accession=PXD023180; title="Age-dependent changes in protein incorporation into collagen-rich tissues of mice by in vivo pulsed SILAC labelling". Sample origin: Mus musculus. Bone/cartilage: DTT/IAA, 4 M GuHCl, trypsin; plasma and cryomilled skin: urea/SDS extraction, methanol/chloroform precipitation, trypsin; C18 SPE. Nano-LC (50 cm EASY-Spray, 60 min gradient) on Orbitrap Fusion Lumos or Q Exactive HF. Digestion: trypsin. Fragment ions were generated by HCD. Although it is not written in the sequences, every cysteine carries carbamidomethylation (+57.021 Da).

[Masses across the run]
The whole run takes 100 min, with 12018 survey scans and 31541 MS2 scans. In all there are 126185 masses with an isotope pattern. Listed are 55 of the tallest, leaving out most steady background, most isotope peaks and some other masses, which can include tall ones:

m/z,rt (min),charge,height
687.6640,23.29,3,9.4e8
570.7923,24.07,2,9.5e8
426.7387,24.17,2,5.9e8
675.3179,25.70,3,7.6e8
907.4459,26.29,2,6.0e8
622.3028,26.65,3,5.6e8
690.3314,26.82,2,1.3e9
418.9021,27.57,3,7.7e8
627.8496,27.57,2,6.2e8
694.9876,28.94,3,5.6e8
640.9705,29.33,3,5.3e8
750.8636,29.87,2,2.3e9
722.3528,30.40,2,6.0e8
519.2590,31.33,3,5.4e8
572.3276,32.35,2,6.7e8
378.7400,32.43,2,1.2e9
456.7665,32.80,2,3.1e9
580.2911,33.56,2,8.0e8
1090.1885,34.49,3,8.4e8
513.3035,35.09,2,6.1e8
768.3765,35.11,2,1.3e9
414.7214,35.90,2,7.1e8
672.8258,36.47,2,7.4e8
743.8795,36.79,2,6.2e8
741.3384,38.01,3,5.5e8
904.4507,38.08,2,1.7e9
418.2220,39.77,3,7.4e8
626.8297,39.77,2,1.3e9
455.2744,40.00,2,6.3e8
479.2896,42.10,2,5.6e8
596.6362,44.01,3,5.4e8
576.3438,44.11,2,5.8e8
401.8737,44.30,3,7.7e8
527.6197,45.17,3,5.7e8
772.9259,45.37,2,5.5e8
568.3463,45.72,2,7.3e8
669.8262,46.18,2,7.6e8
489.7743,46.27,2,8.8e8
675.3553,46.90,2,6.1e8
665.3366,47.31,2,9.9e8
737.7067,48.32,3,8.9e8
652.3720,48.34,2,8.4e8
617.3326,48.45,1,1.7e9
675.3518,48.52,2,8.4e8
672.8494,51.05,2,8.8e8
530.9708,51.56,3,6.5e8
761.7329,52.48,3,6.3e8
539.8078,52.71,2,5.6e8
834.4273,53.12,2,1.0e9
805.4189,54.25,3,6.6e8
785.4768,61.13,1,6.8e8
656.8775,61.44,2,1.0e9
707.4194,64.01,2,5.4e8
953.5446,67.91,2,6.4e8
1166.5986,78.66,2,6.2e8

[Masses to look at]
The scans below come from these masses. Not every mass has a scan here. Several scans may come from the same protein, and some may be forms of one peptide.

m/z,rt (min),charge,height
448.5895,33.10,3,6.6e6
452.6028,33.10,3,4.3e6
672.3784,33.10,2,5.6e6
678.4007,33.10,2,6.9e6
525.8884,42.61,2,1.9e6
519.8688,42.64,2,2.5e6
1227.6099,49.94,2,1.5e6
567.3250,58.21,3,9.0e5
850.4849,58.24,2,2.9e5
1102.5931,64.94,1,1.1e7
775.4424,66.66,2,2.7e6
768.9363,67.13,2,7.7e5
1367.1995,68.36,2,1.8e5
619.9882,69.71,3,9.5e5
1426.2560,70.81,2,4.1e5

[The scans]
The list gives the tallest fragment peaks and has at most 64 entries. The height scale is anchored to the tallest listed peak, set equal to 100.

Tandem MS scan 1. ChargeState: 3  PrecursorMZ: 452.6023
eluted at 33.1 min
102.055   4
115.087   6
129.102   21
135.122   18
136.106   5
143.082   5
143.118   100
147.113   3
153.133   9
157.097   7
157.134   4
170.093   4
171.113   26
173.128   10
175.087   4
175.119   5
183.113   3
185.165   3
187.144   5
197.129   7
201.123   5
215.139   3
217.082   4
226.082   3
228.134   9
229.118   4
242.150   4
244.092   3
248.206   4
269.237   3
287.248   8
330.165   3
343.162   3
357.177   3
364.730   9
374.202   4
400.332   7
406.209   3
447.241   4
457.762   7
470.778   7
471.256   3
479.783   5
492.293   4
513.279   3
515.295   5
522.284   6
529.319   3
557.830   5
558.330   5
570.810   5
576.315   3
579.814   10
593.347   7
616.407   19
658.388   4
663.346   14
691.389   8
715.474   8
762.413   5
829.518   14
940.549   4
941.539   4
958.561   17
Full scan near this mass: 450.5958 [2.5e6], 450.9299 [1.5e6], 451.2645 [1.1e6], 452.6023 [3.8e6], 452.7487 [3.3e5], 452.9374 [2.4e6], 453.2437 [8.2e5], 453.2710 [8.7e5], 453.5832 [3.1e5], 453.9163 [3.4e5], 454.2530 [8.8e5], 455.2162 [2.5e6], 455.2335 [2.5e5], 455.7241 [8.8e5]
Suggested sequence: GLAGVENVSELK[Label:13C(6)]K[Label:13C(6)] [very high]
Source protein: Glycogen phosphorylase, muscle form (Pygm, Q9WUB3)
Fragment ions:
m/z 143.12: a2
m/z 171.11: b2
m/z 129.10: int GV-CO
m/z 616.41: y5
m/z 135.12: y1-H2O
m/z 958.56: y8
m/z 829.52: y7
m/z 228.13: int AGV
m/z 153.13: y1
m/z 287.25: y2
m/z 715.47: y6
m/z 400.33: y3
m/z 470.78: y8-H2O++
m/z 593.35: y11++
m/z 157.10: int GV
m/z 201.12: int VE-CO
m/z 558.33: y10++ iso1
m/z 136.11: y1-NH3
m/z 557.83: y10++
m/z 479.78: y8++
m/z 941.54: y8-NH3
m/z 229.12: int VE
m/z 940.55: y8-H2O
m/z 242.15: b3
m/z 102.06: immonium E
m/z 248.21: int LK[Label:13C(6)]
m/z 217.08: int SE
m/z 529.32: y9++
m/z 343.16: int VEN
m/z 330.17: int SEL
m/z 244.09: int EN
m/z 269.24: y2-H2O
m/z 226.08: int EN-H2O
m/z 357.18: int AGVE

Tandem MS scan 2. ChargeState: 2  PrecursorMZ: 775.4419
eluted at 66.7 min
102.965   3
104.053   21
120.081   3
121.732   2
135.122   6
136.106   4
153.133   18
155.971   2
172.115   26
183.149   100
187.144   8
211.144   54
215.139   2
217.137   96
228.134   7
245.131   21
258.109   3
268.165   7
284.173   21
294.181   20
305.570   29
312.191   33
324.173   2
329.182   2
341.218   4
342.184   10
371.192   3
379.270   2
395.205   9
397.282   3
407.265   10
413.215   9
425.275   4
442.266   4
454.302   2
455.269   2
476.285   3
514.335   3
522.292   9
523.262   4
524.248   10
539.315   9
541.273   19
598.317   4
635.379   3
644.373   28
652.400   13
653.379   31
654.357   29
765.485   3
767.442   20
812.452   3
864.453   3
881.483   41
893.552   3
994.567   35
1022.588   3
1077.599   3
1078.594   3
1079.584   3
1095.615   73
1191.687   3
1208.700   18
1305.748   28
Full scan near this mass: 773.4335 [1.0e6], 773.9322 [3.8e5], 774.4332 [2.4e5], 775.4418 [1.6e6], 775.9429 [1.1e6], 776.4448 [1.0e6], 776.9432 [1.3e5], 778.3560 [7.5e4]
Suggested sequence: MLPLTLNLLQEMK[Label:13C(6)] [very high]
Source protein: Serine protease HTRA4 (Htra4, A2RT60)
Fragment ions:
m/z 183.15: int LP-CO
m/z 217.14: a2
m/z 1095.62: y9
m/z 211.14: int LP
m/z 881.48: y7
m/z 994.57: y8
m/z 312.19: int PLT
m/z 653.38: y11++
m/z 654.36: y5
m/z 644.37: y11-H2O++
m/z 1305.75: y11
m/z 104.05: immonium M
m/z 245.13: b2
m/z 284.17: y2
m/z 767.44: y6
m/z 294.18: int PLT-H2O
m/z 541.27: y4
m/z 1208.70: y10
m/z 153.13: y1
m/z 652.40: int PLTLNL
m/z 524.25: y4-NH3
m/z 342.18: b3
m/z 395.21: y3-H2O
m/z 539.32: int PLTLN
m/z 413.22: y3
m/z 187.14: int LT-CO
m/z 228.13: int LN
m/z 135.12: y1-H2O
m/z 442.27: int LTLN
m/z 341.22: int LNL
m/z 523.26: y4-H2O
m/z 136.11: y1-NH3
m/z 425.28: int LPLT
m/z 864.45: y7-NH3
m/z 258.11: int QE
m/z 371.19: int LQE
m/z 1078.59: y9-NH3
m/z 1077.60: y9-H2O
m/z 1079.58: y9-NH3 iso1
m/z 329.18: int TLN
m/z 454.30: int LNLL
m/z 215.14: int LT
m/z 324.17: b3-H2O
m/z 455.27: b4

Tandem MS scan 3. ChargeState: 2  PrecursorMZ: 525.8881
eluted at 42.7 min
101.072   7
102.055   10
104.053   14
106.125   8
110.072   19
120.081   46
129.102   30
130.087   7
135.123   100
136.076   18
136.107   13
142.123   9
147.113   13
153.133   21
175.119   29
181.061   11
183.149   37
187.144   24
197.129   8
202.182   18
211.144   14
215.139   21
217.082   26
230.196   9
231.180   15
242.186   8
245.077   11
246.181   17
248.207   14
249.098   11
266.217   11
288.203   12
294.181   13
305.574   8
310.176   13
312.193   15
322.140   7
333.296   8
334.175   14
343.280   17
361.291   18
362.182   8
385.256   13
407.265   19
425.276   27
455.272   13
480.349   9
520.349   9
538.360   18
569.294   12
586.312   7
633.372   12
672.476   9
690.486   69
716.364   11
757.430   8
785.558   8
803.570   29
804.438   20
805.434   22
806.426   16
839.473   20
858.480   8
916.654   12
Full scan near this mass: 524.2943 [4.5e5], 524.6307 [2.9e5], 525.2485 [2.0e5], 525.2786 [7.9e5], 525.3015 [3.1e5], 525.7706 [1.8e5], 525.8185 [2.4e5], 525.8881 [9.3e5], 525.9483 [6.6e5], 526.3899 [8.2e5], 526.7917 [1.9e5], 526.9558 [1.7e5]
Suggested sequence: K[Label:13C(6)]LIPLTIIK[Label:13C(6)] [very high]
Source protein: ABI family member 3 binding protein (Abi3bp, A0A338P6S8)
Fragment ions:
m/z 135.12: y1-H2O
m/z 690.49: y6
m/z 803.57: y7
m/z 425.28: int IPLT
m/z 153.13: y1
m/z 538.36: int PLTII
m/z 361.29: b3
m/z 343.28: b3-H2O
m/z 312.19: int PLT
m/z 231.18: b2-NH3
m/z 248.21: b2
m/z 294.18: int PLT-H2O
m/z 136.11: y1-NH3
m/z 916.65: y8
m/z 266.22: y2
m/z 480.35: y4
m/z 230.20: b2-H2O
m/z 672.48: b6
m/z 785.56: b7
m/z 333.30: a3

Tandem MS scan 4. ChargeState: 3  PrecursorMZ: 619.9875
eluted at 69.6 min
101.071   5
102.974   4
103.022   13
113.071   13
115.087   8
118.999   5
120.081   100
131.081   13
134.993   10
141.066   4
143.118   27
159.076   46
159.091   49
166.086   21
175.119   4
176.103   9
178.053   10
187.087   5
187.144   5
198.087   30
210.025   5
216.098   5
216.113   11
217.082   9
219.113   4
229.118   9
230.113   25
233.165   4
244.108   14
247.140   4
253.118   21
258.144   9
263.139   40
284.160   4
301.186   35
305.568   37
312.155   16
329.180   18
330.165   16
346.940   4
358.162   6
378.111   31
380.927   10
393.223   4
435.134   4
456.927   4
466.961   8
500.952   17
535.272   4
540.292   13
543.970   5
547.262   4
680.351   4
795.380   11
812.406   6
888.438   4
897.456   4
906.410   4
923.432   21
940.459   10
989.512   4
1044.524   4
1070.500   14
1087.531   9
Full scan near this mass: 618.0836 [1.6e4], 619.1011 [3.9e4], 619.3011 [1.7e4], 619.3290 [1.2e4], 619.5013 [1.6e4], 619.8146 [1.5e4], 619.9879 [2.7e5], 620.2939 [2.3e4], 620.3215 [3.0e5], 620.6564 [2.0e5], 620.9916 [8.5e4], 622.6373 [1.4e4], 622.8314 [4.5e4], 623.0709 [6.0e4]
Suggested sequence: no confident match

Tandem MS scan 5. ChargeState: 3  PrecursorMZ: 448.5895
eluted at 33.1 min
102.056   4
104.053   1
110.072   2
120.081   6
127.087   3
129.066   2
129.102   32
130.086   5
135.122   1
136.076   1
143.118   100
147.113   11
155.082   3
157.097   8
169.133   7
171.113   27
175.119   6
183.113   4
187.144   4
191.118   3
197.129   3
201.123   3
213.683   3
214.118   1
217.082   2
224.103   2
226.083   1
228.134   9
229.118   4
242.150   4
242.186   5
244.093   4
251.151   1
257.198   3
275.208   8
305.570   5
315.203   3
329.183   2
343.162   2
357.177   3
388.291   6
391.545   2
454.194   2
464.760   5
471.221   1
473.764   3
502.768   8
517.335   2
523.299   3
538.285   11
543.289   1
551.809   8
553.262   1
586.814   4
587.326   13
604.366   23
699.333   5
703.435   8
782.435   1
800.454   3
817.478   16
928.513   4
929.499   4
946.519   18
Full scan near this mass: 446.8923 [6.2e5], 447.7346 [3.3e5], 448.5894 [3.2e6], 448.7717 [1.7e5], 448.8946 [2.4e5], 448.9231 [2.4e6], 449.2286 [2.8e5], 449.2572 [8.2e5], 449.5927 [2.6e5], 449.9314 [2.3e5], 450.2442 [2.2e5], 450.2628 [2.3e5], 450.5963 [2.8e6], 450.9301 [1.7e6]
Relative to scan 1, the neutral mass is about 12.04 Da lighter. Recurring here: that scan's b2 and b3. Shifted by that mass: scan 1's y2 to 275.21, y3 to 388.29, y5 to 604.37, y6 to 703.44, y7 to 817.48.
Suggested sequence: GLAGVENVSELKK [very high]
Source protein: Glycogen phosphorylase, muscle form (Pygm, Q9WUB3)
Fragment ions:
m/z 143.12: a2
m/z 129.10: y1-H2O
m/z 171.11: b2
m/z 604.37: y5
m/z 946.52: y8
m/z 817.48: y7
m/z 587.33: y11++
m/z 147.11: y1
m/z 228.13: int AGV
m/z 551.81: y10++
m/z 275.21: y2
m/z 703.44: y6
m/z 157.10: int GV
m/z 388.29: y3
m/z 130.09: y1-NH3
m/z 464.76: y8-H2O++
m/z 242.19: int LK
m/z 928.51: y8-H2O
m/z 229.12: int VE
m/z 929.50: y8-NH3
m/z 242.15: b3
m/z 244.09: int EN
m/z 102.06: immonium E
m/z 523.30: y9++
m/z 201.12: int VE-CO
m/z 473.76: y8++
m/z 800.45: y7-NH3
m/z 357.18: int AGVE
m/z 257.20: y2-H2O
m/z 517.34: y4
m/z 343.16: int VEN
m/z 129.07: int AG
m/z 217.08: int SE
m/z 226.08: int EN-H2O
m/z 214.12: int NV

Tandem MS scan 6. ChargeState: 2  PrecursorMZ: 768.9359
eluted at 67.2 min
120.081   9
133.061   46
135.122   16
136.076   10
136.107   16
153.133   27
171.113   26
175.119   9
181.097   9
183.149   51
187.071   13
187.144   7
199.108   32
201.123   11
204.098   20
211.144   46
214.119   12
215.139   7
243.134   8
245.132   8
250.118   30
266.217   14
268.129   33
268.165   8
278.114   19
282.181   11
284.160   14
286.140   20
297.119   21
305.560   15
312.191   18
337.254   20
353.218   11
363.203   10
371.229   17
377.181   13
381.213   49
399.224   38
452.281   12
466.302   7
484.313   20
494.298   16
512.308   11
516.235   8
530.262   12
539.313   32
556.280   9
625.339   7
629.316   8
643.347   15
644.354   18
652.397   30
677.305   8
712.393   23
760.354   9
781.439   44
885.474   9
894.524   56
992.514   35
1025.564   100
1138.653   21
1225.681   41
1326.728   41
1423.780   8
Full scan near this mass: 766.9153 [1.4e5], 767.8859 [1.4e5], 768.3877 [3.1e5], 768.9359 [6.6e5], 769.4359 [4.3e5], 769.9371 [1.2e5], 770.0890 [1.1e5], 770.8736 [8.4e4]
Suggested sequence: LPTSIMLEISDALK[Label:13C(6)] [very high]
Source protein: ABI family member 3 binding protein (Abi3bp, A0A338P6S8)
Fragment ions:
m/z 1025.56: y9
m/z 894.52: y8
m/z 183.15: a2
m/z 381.21: b4-H2O
m/z 211.14: b2
m/z 781.44: y7
m/z 1225.68: y11
m/z 1326.73: y12
m/z 399.22: b4
m/z 268.13: int PTS-H2O
m/z 199.11: int PT
m/z 539.31: y5
m/z 652.40: y6
m/z 153.13: y1
m/z 171.11: int PT-CO
m/z 712.39: y13++
m/z 1138.65: y10
m/z 484.31: a5
m/z 286.14: int PTS
m/z 337.25: y3
m/z 312.19: b3
m/z 371.23: a4
m/z 135.12: y1-H2O
m/z 494.30: b5-H2O
m/z 136.11: y1-NH3
m/z 643.35: b6
m/z 266.22: y2
m/z 187.07: int DA
m/z 530.26: int PTSIM
m/z 452.28: y4
m/z 512.31: b5
m/z 201.12: int SI
m/z 181.10: int PT-H2O
m/z 885.47: b8
m/z 245.13: int IM
m/z 243.13: int LE
m/z 1423.78: y13
m/z 215.14: int LE-CO
m/z 625.34: b6-H2O

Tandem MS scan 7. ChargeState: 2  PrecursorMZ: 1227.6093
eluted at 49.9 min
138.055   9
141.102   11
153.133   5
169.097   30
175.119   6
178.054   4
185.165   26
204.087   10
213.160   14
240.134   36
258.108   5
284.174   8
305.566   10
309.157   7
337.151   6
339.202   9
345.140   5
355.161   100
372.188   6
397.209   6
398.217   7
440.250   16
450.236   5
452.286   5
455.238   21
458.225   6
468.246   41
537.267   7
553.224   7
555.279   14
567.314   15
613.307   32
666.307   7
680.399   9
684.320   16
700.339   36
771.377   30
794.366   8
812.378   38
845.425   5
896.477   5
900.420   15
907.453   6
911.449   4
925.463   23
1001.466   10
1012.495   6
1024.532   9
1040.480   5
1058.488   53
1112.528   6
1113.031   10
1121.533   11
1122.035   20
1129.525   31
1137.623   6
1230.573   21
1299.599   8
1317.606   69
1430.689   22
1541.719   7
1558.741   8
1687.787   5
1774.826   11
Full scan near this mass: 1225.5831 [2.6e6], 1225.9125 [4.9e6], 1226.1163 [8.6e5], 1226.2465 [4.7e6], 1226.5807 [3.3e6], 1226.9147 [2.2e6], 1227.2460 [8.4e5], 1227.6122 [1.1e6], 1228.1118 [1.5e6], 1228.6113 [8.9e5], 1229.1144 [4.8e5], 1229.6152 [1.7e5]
Suggested sequence: VIPAADLSEQISTAGTEASGTGNMK[Label:13C(6)] [very high]
Source protein: Glycogen phosphorylase, muscle form (Pygm, Q9WUB3)
Fragment ions:
m/z 355.16: int PAAD
m/z 1317.61: y14
m/z 1058.49: y11
m/z 468.25: int PAADL
m/z 700.34: y7
m/z 240.13: int PAA
m/z 613.31: y6
m/z 1129.53: y12
m/z 771.38: y8
m/z 169.10: int PA
m/z 185.17: a2
m/z 1430.69: y15
m/z 455.24: y4
m/z 1230.57: y13
m/z 1122.04: y23++ iso1
m/z 900.42: y9
m/z 567.31: b6
m/z 555.28: int PAADLS
m/z 213.16: b2
m/z 1121.53: y23++
m/z 141.10: int PA-CO
m/z 1774.83: y18
m/z 1001.47: y10
m/z 1024.53: b10
m/z 680.40: b7
m/z 1558.74: y16
m/z 1299.60: y14-H2O
m/z 284.17: y2
m/z 398.22: y3
m/z 1541.72: y16-NH3
m/z 1137.62: b11
m/z 458.23: int LSEQ
m/z 1687.79: y17
m/z 1040.48: y11-H2O
m/z 345.14: int SEQ
m/z 153.13: y1
m/z 452.29: b5
m/z 896.48: b9
m/z 258.11: int EQ

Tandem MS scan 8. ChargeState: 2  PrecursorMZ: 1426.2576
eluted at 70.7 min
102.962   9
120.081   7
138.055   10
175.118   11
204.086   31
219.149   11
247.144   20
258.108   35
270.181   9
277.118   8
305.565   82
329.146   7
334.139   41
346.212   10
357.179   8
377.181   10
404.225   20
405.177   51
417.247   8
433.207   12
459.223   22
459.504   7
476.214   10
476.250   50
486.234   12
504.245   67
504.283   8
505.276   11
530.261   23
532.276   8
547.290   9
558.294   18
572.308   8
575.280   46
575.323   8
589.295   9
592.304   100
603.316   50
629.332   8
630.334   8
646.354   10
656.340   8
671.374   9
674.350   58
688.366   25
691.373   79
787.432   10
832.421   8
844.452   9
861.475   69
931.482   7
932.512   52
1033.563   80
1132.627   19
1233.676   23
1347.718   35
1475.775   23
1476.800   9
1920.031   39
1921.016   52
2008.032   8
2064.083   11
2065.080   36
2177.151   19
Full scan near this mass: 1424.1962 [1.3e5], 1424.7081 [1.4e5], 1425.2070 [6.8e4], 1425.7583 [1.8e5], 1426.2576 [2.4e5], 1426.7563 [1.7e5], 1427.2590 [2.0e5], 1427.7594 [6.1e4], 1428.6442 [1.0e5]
Suggested sequence: AGEFVVALGSPFSLQNTVTAGIVSTTQR with an M+1 precursor [very high]
Source protein: Serine protease HTRA4 (Htra4, A2RT60)
Fragment ions:
m/z 592.30: y5
m/z 1033.56: y10
m/z 691.37: y6
m/z 861.48: y8
m/z 504.25: b5
m/z 674.35: b7
m/z 1921.02: y18 iso1
m/z 932.51: y9
m/z 405.18: b4
m/z 476.25: a5
m/z 603.32: b6
m/z 575.28: y5-NH3
m/z 334.14: int GEF
m/z 1920.03: y18
m/z 2065.08: y20 iso1
m/z 258.11: b3
m/z 1347.72: y13
m/z 1233.68: y12
m/z 1475.78: y14
m/z 404.23: y3
m/z 247.14: int FV
m/z 2177.15: y21
m/z 1132.63: y11
m/z 486.23: b5-H2O
m/z 433.21: int GEFV
m/z 2064.08: y20
m/z 175.12: y1
m/z 505.28: y4
m/z 219.15: int FV-CO
m/z 787.43: b8
m/z 646.35: a7
m/z 346.21: int FVV
m/z 377.18: a4
m/z 1476.80: y14 iso1
m/z 844.45: b9
m/z 270.18: int VVA
m/z 277.12: int EF
m/z 575.32: a6
m/z 656.34: b7-H2O
m/z 417.25: int FVVA
m/z 931.48: b10
m/z 120.08: immonium F

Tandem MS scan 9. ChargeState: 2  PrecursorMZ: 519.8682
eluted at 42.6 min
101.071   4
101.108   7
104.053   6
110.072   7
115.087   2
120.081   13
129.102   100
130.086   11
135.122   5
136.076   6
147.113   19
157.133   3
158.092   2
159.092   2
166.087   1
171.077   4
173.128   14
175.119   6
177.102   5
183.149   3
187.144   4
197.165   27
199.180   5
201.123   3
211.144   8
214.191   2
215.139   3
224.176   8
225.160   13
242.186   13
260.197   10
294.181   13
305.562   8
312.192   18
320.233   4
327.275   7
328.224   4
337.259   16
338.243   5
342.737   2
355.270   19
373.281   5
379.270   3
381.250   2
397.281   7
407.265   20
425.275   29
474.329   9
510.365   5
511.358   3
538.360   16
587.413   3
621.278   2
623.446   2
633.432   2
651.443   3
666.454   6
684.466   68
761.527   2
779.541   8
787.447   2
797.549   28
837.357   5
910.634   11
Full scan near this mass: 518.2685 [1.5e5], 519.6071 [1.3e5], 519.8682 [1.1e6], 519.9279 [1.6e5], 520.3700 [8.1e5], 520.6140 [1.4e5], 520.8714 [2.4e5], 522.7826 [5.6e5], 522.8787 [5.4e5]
Suggested sequence: KLIPLTIIK [very high]
Source protein: ABI family member 3 binding protein (Abi3bp, A0A338P6S8)
Fragment ions:
m/z 129.10: y1-H2O
m/z 684.47: y6
m/z 425.28: int IPLT
m/z 797.55: y7
m/z 147.11: y1
m/z 355.27: b3
m/z 312.19: int PLT
m/z 538.36: int PLTII
m/z 337.26: b3-H2O
m/z 242.19: b2
m/z 225.16: b2-NH3
m/z 294.18: int PLT-H2O
m/z 130.09: y1-NH3
m/z 910.63: y8
m/z 260.20: y2
m/z 474.33: y4
m/z 779.54: b7
m/z 224.18: b2-H2O
m/z 211.14: int IP
m/z 101.11: a1
m/z 327.28: a3
m/z 666.45: b6
m/z 338.24: b3-NH3
m/z 373.28: y3
m/z 187.14: int LT-CO
m/z 328.22: int LTI
m/z 183.15: int IP-CO
m/z 511.36: parent-NH3++
m/z 215.14: int LT
m/z 587.41: y5
m/z 761.53: b7-H2O
m/z 214.19: a2
m/z 342.74: y6++

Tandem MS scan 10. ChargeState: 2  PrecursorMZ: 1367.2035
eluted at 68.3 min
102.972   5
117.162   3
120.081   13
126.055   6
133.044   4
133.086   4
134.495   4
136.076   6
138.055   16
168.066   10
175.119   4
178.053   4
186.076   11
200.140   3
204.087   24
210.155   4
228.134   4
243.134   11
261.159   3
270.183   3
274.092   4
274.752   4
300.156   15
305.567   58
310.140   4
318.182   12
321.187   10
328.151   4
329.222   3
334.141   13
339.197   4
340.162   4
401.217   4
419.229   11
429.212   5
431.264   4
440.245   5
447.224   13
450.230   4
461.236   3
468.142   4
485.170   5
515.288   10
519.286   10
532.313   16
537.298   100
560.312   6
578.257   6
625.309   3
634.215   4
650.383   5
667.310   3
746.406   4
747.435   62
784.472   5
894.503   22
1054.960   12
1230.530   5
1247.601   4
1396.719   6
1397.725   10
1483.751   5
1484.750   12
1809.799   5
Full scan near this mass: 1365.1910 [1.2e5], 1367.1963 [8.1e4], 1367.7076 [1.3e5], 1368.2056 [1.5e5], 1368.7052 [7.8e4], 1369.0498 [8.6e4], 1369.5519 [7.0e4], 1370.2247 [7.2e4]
Suggested sequence: LEGFLLGYGSNVSPNQYFPLPTEGK[Label:13C(6)] [very high]
Source protein: ABI family member 3 binding protein (Abi3bp, A0A338P6S8)
Fragment ions:
m/z 537.30: y5
m/z 747.44: y7
m/z 894.50: y8
m/z 532.31: a5
m/z 300.16: b3
m/z 120.08: immonium F
m/z 334.14: int EGF
m/z 447.22: b4
m/z 318.18: int GFL
m/z 419.23: a4
m/z 243.13: b2
m/z 519.29: y5-H2O
m/z 1397.73: y12 iso1
m/z 321.19: y3-H2O
m/z 136.08: immonium Y
m/z 560.31: b5
m/z 1396.72: y12
m/z 1483.75: y13
m/z 440.25: y4
m/z 650.38: y6
m/z 429.21: b4-H2O
m/z 328.15: int PTE
m/z 339.20: y3
m/z 340.16: int PNQ
m/z 210.16: y2
m/z 310.14: int PTE-H2O
m/z 431.26: int GFLL
m/z 261.16: int FL

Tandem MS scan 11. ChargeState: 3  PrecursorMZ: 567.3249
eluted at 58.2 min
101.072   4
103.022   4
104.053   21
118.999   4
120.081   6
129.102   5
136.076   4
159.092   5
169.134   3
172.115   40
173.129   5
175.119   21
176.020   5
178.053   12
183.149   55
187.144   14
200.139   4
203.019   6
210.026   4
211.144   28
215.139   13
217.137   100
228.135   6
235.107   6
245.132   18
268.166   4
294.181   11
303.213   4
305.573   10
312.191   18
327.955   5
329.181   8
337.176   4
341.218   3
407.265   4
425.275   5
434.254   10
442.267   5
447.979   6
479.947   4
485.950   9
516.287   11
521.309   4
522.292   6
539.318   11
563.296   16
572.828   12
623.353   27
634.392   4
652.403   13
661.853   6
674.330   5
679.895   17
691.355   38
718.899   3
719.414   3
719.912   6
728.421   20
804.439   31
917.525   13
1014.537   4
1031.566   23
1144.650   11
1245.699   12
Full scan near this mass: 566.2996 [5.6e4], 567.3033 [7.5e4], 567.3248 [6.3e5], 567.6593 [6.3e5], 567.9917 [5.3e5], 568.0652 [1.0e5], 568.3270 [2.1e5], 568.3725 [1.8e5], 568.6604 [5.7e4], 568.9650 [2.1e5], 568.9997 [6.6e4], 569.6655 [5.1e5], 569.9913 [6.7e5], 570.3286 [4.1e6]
Against scan 2, the neutral mass is about 150.08 Da heavier. Recurring here: scan 2's b2. Moved by the same mass: that scan's y1 to 303.21 (y2 here), y2 to 434.25 (y3 here), y3 to 563.30 (y4 here), y4 to 691.36 (y5 here), y5 to 804.44 (y6 here).
Suggested sequence: MLPLTLNLLQEMKR [very high]
Source protein: Serine protease HTRA4 (Htra4, A2RT60)
Fragment ions:
m/z 217.14: a2
m/z 183.15: int LP-CO
m/z 691.36: y5
m/z 804.44: y6
m/z 211.14: int LP
m/z 623.35: y10++
m/z 1031.57: y8
m/z 175.12: y1
m/z 104.05: immonium M
m/z 728.42: y12++
m/z 245.13: b2
m/z 312.19: int PLT
m/z 679.90: y11++
m/z 563.30: y4
m/z 187.14: int LT-CO
m/z 652.40: int PLTLNL
m/z 215.14: int LT
m/z 917.53: y7
m/z 1245.70: y10
m/z 572.83: y9++
m/z 516.29: y8++
m/z 1144.65: y9
m/z 539.32: int PLTLN
m/z 294.18: int PLT-H2O
m/z 434.25: y3
m/z 485.95: y12+++
m/z 329.18: int TLN
m/z 228.14: int LN
m/z 719.91: y12-NH3++
m/z 425.28: int LPLT
m/z 442.27: int LTLN
m/z 674.33: y5-NH3
m/z 1014.54: y8-NH3
m/z 337.18: y5-H2O++
m/z 200.14: int LN-CO
m/z 101.07: immonium Q
m/z 303.21: y2
m/z 719.41: y12-H2O++
m/z 341.22: int LNL

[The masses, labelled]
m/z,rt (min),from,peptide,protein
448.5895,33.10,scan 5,GLAGVENVSELKK,Pygm
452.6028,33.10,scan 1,GLAGVENVSELK[Label:13C(6)]K[Label:13C(6)],Pygm
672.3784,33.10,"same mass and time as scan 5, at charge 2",GLAGVENVSELKK,Pygm
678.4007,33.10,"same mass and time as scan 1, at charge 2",GLAGVENVSELK[Label:13C(6)]K[Label:13C(6)],Pygm
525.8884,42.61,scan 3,K[Label:13C(6)]LIPLTIIK[Label:13C(6)],Abi3bp
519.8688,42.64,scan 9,KLIPLTIIK,Abi3bp
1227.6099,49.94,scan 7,VIPAADLSEQISTAGTEASGTGNMK[Label:13C(6)],Pygm
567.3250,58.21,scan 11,MLPLTLNLLQEMKR,Htra4
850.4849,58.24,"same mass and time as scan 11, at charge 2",MLPLTLNLLQEMKR,Htra4
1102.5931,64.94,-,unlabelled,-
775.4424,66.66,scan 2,MLPLTLNLLQEMK[Label:13C(6)],Htra4
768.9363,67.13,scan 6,LPTSIMLEISDALK[Label:13C(6)],Abi3bp
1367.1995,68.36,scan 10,LEGFLLGYGSNVSPNQYFPLPTEGK[Label:13C(6)],Abi3bp
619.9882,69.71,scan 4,unlabelled,-
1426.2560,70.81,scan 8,AGEFVVALGSPFSLQNTVTAGIVSTTQR with an M+1 precursor,Htra4

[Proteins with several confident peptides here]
- Scans 1, 5 and 7: 2 peptides of Glycogen phosphorylase, muscle form (Pygm, Q9WUB3). These scans cover residues 18-30 and 657-681 of its 842 residues.
- Scans 2, 8 and 11: 3 peptides of Serine protease HTRA4 (Htra4, A2RT60). These scans cover residues 279-306 and 391-404 of its 483 residues.
- Scans 3, 6, 9 and 10: 3 peptides of ABI family member 3 binding protein (Abi3bp, A0A338P6S8). These scans cover residues 56-80, 238-246 and 286-299 of its 1637 residues.